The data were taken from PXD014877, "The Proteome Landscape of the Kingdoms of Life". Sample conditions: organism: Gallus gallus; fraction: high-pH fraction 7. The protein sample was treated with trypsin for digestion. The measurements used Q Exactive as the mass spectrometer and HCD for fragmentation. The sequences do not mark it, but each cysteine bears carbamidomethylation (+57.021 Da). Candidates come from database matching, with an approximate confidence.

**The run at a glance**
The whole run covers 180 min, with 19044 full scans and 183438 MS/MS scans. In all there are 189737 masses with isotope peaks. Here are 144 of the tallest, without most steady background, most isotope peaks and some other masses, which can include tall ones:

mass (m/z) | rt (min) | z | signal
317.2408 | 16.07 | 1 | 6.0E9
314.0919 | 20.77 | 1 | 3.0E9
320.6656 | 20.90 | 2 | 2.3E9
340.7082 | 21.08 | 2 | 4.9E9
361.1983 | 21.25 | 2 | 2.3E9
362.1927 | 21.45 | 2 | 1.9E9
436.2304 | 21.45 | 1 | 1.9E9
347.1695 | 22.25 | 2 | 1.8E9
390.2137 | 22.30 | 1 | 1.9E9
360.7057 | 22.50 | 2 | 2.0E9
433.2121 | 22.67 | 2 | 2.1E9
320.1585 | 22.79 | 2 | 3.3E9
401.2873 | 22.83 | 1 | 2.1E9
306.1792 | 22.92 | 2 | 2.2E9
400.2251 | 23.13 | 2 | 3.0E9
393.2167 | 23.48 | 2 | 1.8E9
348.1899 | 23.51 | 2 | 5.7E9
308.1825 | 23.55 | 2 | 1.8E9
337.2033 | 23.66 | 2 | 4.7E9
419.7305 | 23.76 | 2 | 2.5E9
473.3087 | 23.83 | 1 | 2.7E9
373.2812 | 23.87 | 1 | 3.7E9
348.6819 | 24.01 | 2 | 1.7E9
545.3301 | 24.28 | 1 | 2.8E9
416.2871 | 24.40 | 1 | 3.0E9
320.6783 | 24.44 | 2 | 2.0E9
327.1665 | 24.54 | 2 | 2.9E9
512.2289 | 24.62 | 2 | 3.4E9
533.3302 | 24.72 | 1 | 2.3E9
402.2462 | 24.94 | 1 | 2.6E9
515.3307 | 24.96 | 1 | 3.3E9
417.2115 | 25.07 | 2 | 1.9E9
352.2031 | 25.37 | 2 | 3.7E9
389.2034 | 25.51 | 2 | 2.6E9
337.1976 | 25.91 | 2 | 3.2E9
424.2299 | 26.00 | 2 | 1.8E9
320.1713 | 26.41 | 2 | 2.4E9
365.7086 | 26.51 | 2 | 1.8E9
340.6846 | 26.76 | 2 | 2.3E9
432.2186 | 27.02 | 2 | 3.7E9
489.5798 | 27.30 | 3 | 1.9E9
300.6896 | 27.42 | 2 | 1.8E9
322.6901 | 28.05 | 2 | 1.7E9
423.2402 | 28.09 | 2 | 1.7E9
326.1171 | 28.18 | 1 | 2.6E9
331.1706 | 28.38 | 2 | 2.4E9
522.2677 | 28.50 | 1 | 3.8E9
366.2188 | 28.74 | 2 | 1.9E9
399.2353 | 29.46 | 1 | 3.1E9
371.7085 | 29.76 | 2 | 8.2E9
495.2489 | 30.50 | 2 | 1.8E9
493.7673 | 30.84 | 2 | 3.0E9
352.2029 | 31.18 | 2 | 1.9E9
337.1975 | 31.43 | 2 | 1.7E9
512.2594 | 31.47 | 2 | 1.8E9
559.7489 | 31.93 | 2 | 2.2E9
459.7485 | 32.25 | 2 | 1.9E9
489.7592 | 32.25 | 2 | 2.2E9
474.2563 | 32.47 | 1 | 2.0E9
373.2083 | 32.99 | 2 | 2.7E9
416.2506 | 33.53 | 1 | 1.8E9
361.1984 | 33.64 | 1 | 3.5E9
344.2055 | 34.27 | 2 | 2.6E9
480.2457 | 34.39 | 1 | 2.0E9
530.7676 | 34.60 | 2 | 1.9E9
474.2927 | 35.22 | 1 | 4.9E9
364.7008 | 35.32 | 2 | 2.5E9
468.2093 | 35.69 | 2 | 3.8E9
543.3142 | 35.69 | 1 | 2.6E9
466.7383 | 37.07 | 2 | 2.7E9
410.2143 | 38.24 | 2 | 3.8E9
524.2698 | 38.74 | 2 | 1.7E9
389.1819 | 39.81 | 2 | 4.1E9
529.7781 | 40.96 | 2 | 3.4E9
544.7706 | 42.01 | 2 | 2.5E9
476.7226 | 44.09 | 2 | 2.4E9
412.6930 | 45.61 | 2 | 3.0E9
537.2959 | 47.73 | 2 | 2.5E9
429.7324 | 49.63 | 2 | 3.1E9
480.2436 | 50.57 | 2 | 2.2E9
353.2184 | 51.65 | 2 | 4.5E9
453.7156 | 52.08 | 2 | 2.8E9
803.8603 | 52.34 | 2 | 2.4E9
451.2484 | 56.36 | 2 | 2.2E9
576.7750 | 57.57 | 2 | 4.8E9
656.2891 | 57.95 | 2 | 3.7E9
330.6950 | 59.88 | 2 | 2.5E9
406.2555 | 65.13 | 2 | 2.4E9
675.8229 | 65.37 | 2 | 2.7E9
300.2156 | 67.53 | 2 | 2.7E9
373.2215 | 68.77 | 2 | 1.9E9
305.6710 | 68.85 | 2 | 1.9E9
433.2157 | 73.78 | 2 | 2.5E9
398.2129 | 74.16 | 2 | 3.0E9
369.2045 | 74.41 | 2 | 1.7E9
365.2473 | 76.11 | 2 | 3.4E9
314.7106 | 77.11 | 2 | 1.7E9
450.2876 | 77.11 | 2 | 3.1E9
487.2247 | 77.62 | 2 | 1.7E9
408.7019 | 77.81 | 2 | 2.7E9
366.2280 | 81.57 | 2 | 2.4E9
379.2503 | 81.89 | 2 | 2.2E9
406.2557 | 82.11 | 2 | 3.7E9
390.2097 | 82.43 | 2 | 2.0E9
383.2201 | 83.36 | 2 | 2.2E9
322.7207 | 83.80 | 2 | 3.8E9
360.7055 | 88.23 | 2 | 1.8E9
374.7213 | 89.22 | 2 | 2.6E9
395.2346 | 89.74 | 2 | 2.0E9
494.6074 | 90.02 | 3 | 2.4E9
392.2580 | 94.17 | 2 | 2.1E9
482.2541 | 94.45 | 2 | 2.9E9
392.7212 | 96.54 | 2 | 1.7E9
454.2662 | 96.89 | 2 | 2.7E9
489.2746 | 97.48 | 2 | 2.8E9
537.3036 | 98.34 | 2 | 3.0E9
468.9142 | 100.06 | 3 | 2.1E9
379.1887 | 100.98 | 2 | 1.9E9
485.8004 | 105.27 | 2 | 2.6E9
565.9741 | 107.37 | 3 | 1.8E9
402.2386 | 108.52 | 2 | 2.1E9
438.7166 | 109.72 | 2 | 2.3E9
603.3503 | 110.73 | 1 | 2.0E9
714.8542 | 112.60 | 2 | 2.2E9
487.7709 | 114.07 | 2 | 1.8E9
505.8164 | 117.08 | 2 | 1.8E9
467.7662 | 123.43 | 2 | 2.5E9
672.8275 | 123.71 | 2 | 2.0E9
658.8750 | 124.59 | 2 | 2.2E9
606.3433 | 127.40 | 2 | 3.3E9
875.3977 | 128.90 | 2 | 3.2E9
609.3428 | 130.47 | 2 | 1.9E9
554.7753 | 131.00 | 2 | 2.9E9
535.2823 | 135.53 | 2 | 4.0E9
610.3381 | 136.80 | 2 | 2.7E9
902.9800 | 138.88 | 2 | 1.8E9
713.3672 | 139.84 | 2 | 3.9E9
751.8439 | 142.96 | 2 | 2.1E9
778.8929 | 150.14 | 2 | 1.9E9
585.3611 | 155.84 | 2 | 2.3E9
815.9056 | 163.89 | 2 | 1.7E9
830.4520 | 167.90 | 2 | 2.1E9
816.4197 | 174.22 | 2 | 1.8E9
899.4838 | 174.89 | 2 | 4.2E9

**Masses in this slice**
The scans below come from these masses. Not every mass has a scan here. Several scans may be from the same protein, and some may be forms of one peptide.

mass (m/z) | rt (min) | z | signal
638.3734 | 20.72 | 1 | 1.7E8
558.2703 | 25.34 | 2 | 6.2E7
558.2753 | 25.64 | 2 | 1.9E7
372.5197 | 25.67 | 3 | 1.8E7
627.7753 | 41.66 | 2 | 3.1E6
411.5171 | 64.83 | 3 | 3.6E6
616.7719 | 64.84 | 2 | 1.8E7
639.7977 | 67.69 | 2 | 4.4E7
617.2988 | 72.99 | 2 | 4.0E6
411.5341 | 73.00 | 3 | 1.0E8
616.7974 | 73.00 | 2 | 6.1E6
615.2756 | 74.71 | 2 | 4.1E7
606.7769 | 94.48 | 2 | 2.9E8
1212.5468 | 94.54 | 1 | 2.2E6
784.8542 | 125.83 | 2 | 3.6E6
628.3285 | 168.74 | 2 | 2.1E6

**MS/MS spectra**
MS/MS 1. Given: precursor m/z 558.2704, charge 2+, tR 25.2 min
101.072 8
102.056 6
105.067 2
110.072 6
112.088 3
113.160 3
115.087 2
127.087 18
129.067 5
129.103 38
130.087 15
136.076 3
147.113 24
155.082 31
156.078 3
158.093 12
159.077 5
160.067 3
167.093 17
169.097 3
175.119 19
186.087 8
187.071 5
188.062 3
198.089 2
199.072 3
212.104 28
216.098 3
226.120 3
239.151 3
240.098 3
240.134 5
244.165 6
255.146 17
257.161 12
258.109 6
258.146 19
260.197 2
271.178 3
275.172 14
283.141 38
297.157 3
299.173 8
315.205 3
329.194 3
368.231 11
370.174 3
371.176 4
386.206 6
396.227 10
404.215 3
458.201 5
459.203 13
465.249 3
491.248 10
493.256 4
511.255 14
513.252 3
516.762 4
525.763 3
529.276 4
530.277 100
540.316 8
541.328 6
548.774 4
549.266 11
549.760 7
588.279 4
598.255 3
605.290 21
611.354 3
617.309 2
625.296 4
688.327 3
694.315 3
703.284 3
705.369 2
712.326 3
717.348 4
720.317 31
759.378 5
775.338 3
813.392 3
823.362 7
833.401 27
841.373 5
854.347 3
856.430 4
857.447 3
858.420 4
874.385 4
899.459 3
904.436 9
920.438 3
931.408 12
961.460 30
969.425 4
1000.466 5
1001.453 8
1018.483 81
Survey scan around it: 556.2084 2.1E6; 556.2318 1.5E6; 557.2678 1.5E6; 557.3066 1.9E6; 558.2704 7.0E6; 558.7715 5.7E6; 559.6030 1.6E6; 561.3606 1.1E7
Peak labels: y1 (147.113) | y2 (275.172) | y3 (404.215) | y4 (491.248) | y5 (605.290) | y6 (720.317) | y7 (833.401) | y8 (904.436) | y9 (961.460) | y10 (1018.483) | b2 (155.082) | b3 (212.104) | b4 (283.141) | b5 (396.227) | b6 (511.255) | b7 (625.296) | b8 (712.326) | b9 (841.373) | b10 (969.425) | y1-H2O (129.103) | y1-NH3 (130.087) | y2-H2O (257.161) | y2-NH3 (258.146) | y3-H2O (386.206) | y6-NH3 (703.284) | y10-H2O (1000.466) | y10-NH3 (1001.453) | b8-H2O (694.315) | b9-H2O (823.362) | a2 (127.087) | a4 (255.146) | a5 (368.231) | p-H2O 2+ (549.266) | p-NH3 2+ (549.760) | GA internal (129.067) | GGA internal (186.087) | EQ-H2O internal (240.098) | EQ internal (258.109) | GGAL internal (299.173) | Imm-Q (101.072) | Imm-E (102.056)
Top hit: PGGALDNSEQK
Confidence: 99%
Protein: Mitochondrial import inner membrane translocase subunit (TIMM13, R4GGQ4)

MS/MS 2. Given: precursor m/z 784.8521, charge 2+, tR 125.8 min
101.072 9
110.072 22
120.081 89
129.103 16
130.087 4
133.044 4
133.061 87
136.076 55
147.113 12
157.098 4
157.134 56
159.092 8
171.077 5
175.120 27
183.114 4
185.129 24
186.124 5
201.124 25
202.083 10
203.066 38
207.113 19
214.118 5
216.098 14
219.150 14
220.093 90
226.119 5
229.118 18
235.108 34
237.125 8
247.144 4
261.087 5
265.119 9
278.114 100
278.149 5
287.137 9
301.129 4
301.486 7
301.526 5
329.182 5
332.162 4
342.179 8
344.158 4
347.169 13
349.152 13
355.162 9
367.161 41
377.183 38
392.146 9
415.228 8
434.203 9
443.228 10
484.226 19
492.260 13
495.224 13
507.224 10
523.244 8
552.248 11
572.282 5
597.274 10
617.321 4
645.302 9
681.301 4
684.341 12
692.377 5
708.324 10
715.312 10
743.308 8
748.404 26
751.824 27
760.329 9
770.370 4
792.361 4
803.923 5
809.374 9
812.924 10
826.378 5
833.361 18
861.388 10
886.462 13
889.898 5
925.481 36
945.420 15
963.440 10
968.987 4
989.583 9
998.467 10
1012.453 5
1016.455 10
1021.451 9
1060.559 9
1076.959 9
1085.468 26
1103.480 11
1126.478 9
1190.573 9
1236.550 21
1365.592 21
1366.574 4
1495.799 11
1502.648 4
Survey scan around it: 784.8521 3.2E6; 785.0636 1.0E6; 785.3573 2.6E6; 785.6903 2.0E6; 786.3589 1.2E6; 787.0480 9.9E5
Peak labels: y1 (133.061) | y2 (220.093) | y3 (367.161) | y5 (523.244) | y7 (708.324) | y8 (809.374) | b2 (278.114) | b3 (377.183) | b5 (597.274) | b6 (760.329) | b7 (861.388) | b10 (1103.480) | y2-H2O (202.083) | y2-NH3 (203.066) | y3-H2O (349.152) | y8-NH3 (792.361) | y10-NH3 (1012.453) | b2-NH3 (261.087) | b6-NH3 (743.308) | b10-H2O (1085.468) | GV-CO internal (129.103) | GV internal (157.098) | NV-CO internal (186.124) | FS-CO internal (207.113) | NV internal (214.118) | VF-CO internal (219.150) | FS internal (235.108) | YT-CO internal (237.125) | VF internal (247.144) | YT internal (265.119) | TGQ internal (287.137) | GQGV internal (342.179) | TGQG internal (344.158) | NVYG internal (434.203) | Imm-Q (101.072) | Imm-F (120.081) | Imm-Y (136.076)
Top hit: YNVYGYTGQGVFSN
Confidence: 99%
Protein: Serine/threonine-protein kinase PRP4 homolog (PRPF4B, A0A8V0Y457)

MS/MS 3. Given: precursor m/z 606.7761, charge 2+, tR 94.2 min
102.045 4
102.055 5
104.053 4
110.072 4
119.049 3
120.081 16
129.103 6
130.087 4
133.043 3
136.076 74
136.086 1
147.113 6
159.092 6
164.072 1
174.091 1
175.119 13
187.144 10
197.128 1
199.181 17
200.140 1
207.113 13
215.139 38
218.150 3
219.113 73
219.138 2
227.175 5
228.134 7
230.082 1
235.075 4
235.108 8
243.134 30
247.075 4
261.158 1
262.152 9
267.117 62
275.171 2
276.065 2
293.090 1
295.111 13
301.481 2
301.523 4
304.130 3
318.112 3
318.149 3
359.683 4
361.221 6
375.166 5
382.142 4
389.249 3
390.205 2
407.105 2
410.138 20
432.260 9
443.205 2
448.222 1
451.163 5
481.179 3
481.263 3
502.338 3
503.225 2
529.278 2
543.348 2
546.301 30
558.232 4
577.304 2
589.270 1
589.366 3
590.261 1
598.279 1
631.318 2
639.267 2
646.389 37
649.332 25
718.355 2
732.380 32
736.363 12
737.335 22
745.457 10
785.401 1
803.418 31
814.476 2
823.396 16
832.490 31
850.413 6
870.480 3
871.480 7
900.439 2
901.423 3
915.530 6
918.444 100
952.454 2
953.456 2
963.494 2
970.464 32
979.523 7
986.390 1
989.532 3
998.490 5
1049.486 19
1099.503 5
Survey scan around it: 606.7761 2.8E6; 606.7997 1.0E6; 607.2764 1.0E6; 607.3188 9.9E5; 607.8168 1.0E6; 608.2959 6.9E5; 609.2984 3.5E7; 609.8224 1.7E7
Peak labels: y1 (175.119) | y2 (262.152) | y3 (361.221) | y4 (432.260) | y5 (546.301) | y6 (732.380) | y7 (803.418) | y8 (918.444) | y9 (1049.486) | b2 (295.111) | b3 (410.138) | b4 (481.179) | y5-NH3 (529.278) | y7-H2O (785.401) | y8-H2O (900.439) | y8-NH3 (901.423) | a2 (267.117) | a3 (382.142) | MD internal (247.075) | MDA internal (318.112) | AWNA internal (443.205) | Imm-M (104.053) | Imm-Y (136.076) | Imm-W (159.092)
Top hit: YMDAWNAVSR
Confidence: 99%
Protein: Mitochondrial import inner membrane translocase subunit (TIMM13, R4GGQ4)

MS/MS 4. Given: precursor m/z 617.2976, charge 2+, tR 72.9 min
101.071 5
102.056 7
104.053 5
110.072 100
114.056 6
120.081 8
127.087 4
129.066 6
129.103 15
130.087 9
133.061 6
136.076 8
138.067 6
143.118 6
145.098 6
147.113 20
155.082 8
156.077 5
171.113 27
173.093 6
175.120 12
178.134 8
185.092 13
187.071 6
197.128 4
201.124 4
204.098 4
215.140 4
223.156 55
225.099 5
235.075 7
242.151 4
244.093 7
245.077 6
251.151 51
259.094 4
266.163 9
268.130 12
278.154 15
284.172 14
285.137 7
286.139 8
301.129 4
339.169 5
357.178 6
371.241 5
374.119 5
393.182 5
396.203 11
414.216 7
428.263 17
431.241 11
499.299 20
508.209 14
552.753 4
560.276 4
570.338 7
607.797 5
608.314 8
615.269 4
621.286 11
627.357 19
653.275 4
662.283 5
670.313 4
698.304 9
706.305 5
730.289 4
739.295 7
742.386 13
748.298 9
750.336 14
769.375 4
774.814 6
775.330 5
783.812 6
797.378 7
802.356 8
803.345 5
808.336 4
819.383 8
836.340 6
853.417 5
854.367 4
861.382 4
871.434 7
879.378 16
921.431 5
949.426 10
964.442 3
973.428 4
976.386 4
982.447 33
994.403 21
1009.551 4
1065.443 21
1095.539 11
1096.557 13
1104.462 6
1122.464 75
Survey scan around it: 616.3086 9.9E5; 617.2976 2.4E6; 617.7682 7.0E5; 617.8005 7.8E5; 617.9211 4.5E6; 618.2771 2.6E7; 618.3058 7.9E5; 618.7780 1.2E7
Peak labels: y1 (147.113) | y2 (284.172) | y3 (431.241) | y5 (706.305) | y6 (819.383) | y7 (982.447) | y8 (1095.539) | b2 (251.151) | b3 (414.216) | b6 (802.356) | b7 (949.426) | y1-H2O (129.103) | y1-NH3 (130.087) | y2-H2O (266.163) | y7-H2O (964.442) | b3-H2O (396.203) | a2 (223.156) | a7 (921.431) | p-H2O 2+ (607.797) | Imm-H (110.072) | Imm-F (120.081) | Imm-Y (136.076)
Top hit: HLYICDFHK at M+1
Confidence: 99%
Protein: Histone deacetylase complex subunit SAP30L (sap30l, Q6NYV5, Danio rerio)

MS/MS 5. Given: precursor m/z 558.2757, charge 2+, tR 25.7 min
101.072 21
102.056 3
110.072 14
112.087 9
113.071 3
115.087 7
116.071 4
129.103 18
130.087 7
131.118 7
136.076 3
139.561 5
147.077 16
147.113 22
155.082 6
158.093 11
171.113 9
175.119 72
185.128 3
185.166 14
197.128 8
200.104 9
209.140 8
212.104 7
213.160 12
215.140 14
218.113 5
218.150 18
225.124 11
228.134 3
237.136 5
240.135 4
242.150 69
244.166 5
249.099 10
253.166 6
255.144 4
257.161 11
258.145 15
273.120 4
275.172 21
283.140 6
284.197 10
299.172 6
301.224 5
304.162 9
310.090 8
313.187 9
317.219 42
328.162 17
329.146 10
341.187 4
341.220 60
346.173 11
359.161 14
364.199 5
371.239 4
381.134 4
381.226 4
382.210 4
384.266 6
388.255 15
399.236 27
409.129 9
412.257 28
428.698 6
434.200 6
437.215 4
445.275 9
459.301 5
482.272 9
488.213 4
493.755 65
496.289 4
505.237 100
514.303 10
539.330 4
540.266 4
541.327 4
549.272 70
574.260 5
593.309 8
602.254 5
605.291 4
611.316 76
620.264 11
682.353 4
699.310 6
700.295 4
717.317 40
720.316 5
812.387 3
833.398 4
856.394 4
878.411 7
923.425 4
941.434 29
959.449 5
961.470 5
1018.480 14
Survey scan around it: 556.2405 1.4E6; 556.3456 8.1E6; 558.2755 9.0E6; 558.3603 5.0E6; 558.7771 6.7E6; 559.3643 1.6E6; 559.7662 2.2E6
Same precursor as scan 1. Recurring here: scan 1's b4, y1, y2, y5, y6, y7, y9 and y10.
Peak labels: y1 (147.113) | y2 (275.172) | y5 (605.291) | y6 (720.316) | y7 (833.398) | y9 (961.470) | y10 (1018.480) | b2 (155.082) | b3 (212.104) | b4 (283.140) | y1-H2O (129.103) | y1-NH3 (130.087) | y2-H2O (257.161) | y2-NH3 (258.145) | a4 (255.144) | p-H2O 2+ (549.272) | Imm-Q (101.072) | Imm-E (102.056)
Top hit: PGGALDNSEQK
Confidence: 85%
Protein: Mitochondrial import inner membrane translocase subunit (TIMM13, R4GGQ4)

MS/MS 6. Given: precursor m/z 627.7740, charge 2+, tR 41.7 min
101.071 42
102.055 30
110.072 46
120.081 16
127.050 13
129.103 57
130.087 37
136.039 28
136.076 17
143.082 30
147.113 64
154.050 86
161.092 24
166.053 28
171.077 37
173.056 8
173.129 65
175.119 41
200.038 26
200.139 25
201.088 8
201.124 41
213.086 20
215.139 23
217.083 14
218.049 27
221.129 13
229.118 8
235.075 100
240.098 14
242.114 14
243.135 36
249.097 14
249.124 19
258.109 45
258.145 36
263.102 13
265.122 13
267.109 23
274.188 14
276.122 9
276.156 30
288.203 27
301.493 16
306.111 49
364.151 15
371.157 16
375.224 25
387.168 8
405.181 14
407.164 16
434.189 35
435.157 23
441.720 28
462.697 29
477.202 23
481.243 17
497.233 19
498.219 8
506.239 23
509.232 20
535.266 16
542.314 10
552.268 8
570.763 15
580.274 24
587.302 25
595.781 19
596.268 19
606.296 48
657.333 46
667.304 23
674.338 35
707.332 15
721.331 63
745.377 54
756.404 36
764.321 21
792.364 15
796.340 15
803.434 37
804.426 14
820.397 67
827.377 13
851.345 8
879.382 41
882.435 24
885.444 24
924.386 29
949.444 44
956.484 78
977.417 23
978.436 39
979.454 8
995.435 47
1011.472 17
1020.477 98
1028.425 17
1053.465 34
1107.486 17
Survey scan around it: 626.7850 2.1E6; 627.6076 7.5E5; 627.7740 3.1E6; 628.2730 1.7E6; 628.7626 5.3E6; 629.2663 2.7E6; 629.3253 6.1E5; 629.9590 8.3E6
Peak labels: none
Top hit: unassigned

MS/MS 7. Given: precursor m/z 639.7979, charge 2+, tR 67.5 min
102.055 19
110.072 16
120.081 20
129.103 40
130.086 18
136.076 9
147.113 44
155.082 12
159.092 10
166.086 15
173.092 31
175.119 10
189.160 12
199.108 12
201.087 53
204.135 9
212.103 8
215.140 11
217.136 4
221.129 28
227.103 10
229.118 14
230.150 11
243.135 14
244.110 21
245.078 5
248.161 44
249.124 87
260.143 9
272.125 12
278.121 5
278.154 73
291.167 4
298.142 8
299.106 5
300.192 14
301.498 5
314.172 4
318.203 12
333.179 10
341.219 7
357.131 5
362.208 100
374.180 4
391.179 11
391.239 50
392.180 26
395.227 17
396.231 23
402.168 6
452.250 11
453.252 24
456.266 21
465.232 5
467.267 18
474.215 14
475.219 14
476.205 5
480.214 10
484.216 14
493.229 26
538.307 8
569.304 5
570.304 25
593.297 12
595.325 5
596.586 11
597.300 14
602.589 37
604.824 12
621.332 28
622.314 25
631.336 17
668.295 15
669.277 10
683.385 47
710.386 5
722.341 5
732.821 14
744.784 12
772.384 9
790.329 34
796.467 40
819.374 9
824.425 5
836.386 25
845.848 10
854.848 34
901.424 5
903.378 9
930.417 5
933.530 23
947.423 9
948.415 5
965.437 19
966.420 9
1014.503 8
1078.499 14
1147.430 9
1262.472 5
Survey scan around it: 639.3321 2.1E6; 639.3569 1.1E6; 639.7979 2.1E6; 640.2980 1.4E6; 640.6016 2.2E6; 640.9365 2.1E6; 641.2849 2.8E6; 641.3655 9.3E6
Peak labels: y1 (147.113) | y2 (204.135) | y3 (333.179) | y4 (480.214) | y5 (593.297) | y6 (722.341) | y7 (836.386) | y8 (965.437) | y9 (1078.499) | b2 (201.087) | b3 (314.172) | y1-H2O (129.103) | y1-NH3 (130.086) | y7-CH4SO (772.384) | y8-CH4SO (901.424) | y8-H2O (947.423) | y8-H2O 2+ (474.215) | b6-H2O (668.295) | b6-NH3 (669.277) | a2 (173.092) | Imm-E (102.055)
Top hit: AELENELM[Oxidation]EGK
Confidence: 99%
Protein: Serine/threonine-protein kinase PRP4 homolog (PRPF4B, A0A8V0Y457)

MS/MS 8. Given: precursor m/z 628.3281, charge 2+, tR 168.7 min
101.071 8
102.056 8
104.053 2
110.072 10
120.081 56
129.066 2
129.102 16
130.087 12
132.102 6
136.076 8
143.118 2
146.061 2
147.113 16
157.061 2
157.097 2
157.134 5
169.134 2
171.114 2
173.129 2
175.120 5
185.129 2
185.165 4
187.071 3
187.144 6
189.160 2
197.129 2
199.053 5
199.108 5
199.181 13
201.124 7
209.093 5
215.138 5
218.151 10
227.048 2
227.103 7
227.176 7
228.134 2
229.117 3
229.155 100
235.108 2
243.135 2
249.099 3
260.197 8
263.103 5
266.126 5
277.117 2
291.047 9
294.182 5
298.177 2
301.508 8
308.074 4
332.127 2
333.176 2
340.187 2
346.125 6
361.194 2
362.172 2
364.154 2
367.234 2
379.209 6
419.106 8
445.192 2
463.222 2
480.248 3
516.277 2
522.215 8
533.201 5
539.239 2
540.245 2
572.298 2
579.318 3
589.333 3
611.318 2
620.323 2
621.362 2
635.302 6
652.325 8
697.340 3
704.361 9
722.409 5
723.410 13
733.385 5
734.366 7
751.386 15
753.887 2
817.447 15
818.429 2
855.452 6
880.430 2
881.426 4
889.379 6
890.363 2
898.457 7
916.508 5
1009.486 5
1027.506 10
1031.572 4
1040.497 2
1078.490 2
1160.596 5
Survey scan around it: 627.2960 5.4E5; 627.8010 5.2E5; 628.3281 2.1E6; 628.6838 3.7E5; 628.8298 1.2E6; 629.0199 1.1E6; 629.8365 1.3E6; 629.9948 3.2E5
Peak labels: y1 (132.102) | y2 (229.155) | b2 (266.126) | b3 (379.209) | b4 (539.239) | b5 (652.325) | b6 (751.386) | b7 (898.457) | b8 (1027.506) | y3-H2O (340.187) | b2-NH3 (249.099) | b4-NH3 (522.215) | b5-NH3 (635.302) | b6-H2O (733.385) | b6-NH3 (734.366) | b7-NH3 (881.426) | b8-H2O (1009.486) | a1 (101.071) | EP-CO internal (199.108) | EP-H2O internal (209.093) | EP internal (227.103) | FE internal (277.117) | Imm-E (102.056) | Imm-H (110.072) | Imm-F (120.081)
Top hit: QHLCLVFEPL
Confidence: 99%
Protein: Serine/threonine-protein kinase PRP4 homolog (PRPF4B, A0A8V0Y457)

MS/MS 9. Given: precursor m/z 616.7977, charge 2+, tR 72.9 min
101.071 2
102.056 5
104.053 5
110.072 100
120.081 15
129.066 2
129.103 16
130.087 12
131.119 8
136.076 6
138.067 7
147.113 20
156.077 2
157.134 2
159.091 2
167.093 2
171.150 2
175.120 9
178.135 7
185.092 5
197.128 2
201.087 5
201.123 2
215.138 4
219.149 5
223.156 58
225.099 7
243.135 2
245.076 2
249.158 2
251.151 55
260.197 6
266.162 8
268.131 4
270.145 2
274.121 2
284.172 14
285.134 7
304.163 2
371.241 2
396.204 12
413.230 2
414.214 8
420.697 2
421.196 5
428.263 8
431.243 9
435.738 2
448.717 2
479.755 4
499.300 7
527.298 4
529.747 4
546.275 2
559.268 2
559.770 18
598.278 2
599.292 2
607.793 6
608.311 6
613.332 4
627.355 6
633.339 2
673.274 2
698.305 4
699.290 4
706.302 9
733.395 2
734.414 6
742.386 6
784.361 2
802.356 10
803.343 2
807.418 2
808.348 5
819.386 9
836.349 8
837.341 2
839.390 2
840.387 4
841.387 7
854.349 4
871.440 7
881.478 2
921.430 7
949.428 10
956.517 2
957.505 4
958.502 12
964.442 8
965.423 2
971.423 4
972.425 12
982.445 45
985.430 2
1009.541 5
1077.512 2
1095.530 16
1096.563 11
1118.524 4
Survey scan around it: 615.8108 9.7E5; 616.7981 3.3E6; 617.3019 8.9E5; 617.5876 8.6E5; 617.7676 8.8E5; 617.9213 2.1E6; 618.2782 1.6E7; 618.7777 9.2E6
Peak labels: y1 (147.113) | y2 (284.172) | y3 (431.243) | y5 (706.302) | y6 (819.386) | y7 (982.445) | y8 (1095.530) | b2 (251.151) | b3 (414.214) | b4 (527.298) | b6 (802.356) | b7 (949.428) | y1-H2O (129.103) | y1-NH3 (130.087) | y2-H2O (266.162) | y3-H2O (413.230) | y7-H2O (964.442) | y7-NH3 (965.423) | y8-H2O (1077.512) | b3-H2O (396.204) | a2 (223.156) | a4 (499.300) | a7 (921.430) | p-H2O 2+ (607.793) | IC internal (274.121) | FH internal (285.134) | Imm-H (110.072) | Imm-F (120.081) | Imm-Y (136.076)
Top hit: HLYICDFHK
Confidence: 99%
Protein: Histone deacetylase complex subunit SAP30L (sap30l, Q6NYV5, Danio rerio)

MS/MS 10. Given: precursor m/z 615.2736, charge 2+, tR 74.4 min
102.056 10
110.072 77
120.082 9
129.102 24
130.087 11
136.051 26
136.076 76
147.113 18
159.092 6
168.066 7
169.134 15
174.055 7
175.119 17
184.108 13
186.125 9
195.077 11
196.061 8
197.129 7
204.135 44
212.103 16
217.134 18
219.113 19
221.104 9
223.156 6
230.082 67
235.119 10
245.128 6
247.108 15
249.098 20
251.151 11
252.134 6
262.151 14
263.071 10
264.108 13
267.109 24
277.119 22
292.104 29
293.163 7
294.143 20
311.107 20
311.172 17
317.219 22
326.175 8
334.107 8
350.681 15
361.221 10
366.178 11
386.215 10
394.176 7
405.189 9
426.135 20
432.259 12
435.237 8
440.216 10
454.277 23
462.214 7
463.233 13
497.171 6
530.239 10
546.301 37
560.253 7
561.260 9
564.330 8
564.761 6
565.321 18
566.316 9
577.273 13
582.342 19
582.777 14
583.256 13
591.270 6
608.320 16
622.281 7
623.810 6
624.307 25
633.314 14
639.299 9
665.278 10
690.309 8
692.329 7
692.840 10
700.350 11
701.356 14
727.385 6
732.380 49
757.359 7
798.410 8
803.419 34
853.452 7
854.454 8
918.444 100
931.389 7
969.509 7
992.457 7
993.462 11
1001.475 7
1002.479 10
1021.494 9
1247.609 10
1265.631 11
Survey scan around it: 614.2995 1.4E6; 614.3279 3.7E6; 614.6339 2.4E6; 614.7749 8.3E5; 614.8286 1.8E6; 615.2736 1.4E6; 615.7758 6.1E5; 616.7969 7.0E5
Peak labels: y1 (175.119) | y2 (262.151) | y3 (361.221) | y4 (432.259) | y5 (546.301) | y6 (732.380) | y7 (803.419) | y8 (918.444) | b2 (311.107) | b3 (426.135) | b4 (497.171) | y2-NH3 (245.128) | b2-CH4SO (247.108) | p-CH4SO 2+ (582.777) | M[Oxidation]DA internal (334.107) | Imm-Y (136.076) | Imm-W (159.092)
Top hit: YM[Oxidation]DAWNAVSR at M+1
Confidence: 99%
Protein: Mitochondrial import inner membrane translocase subunit (TIMM13, R4GGQ4)

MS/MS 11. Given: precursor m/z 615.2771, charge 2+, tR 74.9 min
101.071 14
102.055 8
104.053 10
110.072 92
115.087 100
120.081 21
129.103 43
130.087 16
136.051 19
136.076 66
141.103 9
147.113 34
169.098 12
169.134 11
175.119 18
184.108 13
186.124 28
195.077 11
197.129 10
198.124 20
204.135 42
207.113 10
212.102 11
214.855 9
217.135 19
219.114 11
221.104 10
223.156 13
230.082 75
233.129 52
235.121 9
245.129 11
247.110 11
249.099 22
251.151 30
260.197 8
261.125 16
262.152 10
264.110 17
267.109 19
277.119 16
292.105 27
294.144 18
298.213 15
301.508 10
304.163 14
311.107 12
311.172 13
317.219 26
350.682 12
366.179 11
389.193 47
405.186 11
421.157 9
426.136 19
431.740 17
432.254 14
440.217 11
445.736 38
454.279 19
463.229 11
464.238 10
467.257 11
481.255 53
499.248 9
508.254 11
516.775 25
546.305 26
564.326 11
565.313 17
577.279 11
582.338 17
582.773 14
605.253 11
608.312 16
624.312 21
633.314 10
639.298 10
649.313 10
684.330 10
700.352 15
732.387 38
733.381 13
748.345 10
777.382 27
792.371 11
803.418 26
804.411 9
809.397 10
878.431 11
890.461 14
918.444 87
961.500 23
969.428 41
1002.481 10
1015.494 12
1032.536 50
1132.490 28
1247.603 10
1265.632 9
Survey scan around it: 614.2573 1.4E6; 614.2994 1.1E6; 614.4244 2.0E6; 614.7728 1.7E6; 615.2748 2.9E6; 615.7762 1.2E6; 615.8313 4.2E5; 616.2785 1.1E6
Peak labels: y1 (175.119) | y2 (262.152) | y4 (432.254) | y5 (546.305) | y6 (732.387) | y7 (803.418) | y8 (918.444) | b2 (311.107) | b3 (426.136) | y2-NH3 (245.129) | b2-CH4SO (247.110) | p-CH4SO 2+ (582.773) | Imm-M (104.053) | Imm-Y (136.076)
Top hit: YM[Oxidation]DAWNAVSR at M+1
Confidence: 99%
Protein: Mitochondrial import inner membrane translocase subunit (TIMM13, R4GGQ4)

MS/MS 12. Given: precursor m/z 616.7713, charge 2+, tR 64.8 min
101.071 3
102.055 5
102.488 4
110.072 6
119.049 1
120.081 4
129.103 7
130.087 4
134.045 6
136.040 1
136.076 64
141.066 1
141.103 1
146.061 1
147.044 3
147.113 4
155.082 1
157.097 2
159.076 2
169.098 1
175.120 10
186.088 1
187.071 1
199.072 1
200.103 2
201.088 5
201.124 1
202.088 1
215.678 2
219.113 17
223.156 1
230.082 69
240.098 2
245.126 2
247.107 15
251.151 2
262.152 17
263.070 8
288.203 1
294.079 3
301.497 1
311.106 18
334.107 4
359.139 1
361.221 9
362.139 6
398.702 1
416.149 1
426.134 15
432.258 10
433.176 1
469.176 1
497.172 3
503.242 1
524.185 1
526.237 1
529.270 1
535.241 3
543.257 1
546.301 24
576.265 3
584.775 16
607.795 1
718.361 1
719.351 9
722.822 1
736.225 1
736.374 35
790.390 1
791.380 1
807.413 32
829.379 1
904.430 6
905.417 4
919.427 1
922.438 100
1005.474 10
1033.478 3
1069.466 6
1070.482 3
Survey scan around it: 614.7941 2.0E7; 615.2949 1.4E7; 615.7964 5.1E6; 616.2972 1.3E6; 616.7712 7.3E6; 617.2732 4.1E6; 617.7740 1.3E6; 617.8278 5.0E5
Against scan 3, the neutral mass is about 19.99 Da heavier. Shared peaks include that scan's y1, y2, y3, y4 and y5. Shifted by that mass: that scan's y9 to 1069.466.
Peak labels: y1 (175.120) | y2 (262.152) | y3 (361.221) | y4 (432.258) | y5 (546.301) | y6 (736.374) | y7 (807.413) | y8 (922.438) | y9 (1069.466) | y9 2+ (535.241) | b2 (311.106) | b3 (426.134) | b4 (497.172) | y2-NH3 (245.126) | y5-NH3 (529.270) | y6-H2O (718.361) | y6-NH3 (719.351) | y7-NH3 (790.390) | y8-H2O (904.430) | y8-NH3 (905.417) | y9-CH4SO (1005.474) | y9-CH4SO 2+ (503.242) | y9-H2O 2+ (526.237) | b2-CH4SO (247.107) | b3-CH4SO (362.139) | b4-CH4SO (433.176) | a4 (469.176) | p-CH4SO 2+ (584.775) | DA-CO internal (159.076) | NA internal (186.088) | DA internal (187.071) | M[Oxidation]D internal (263.070) | M[Oxidation]DA internal (334.107) | M[Oxidation]DAW[Trp->Kynurenin] internal (524.185) | Imm-Y (136.076)
Top hit: YM[Oxidation]DAW[Trp->Kynurenin]NAVSR
Confidence: 90%
Protein: Mitochondrial import inner membrane translocase subunit (TIMM13, R4GGQ4)

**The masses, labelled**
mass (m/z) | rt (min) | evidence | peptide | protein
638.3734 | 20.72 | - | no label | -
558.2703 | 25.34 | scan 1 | PGGALDNSEQK | TIMM13
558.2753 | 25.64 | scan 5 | PGGALDNSEQK | TIMM13
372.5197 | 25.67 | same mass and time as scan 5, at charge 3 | PGGALDNSEQK | TIMM13
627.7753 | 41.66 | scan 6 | no label | -
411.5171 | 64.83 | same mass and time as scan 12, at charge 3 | YM[Oxidation]DAW[Trp->Kynurenin]NAVSR | TIMM13
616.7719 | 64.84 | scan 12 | YM[Oxidation]DAW[Trp->Kynurenin]NAVSR | TIMM13
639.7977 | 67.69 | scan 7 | AELENELM[Oxidation]EGK | PRPF4B
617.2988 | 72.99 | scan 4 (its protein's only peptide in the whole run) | HLYICDFHK at M+1 | sap30l (rests on one peptide)
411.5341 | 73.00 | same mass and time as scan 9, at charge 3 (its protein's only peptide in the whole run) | HLYICDFHK | sap30l (rests on one peptide)
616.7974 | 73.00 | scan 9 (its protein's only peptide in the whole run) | HLYICDFHK | sap30l (rests on one peptide)
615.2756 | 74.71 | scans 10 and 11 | YM[Oxidation]DAWNAVSR at M+1 | TIMM13
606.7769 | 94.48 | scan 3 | YMDAWNAVSR | TIMM13
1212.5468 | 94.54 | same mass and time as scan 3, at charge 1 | YMDAWNAVSR | TIMM13
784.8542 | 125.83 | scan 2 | YNVYGYTGQGVFSN | PRPF4B
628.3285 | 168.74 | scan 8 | QHLCLVFEPL | PRPF4B

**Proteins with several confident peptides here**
- Scans 1, 3, 5, 10, 11 and 12: 2 peptides of Mitochondrial import inner membrane translocase subunit (TIMM13, R4GGQ4). These scans cover residues 60-70 and 79-88 of its 101 residues.
- Scans 2, 7 and 8: 3 peptides of Serine/threonine-protein kinase PRP4 homolog (PRPF4B, A0A8V0Y457). These scans cover residues 118-128, 683-696 and 757-766 of its 1003 residues.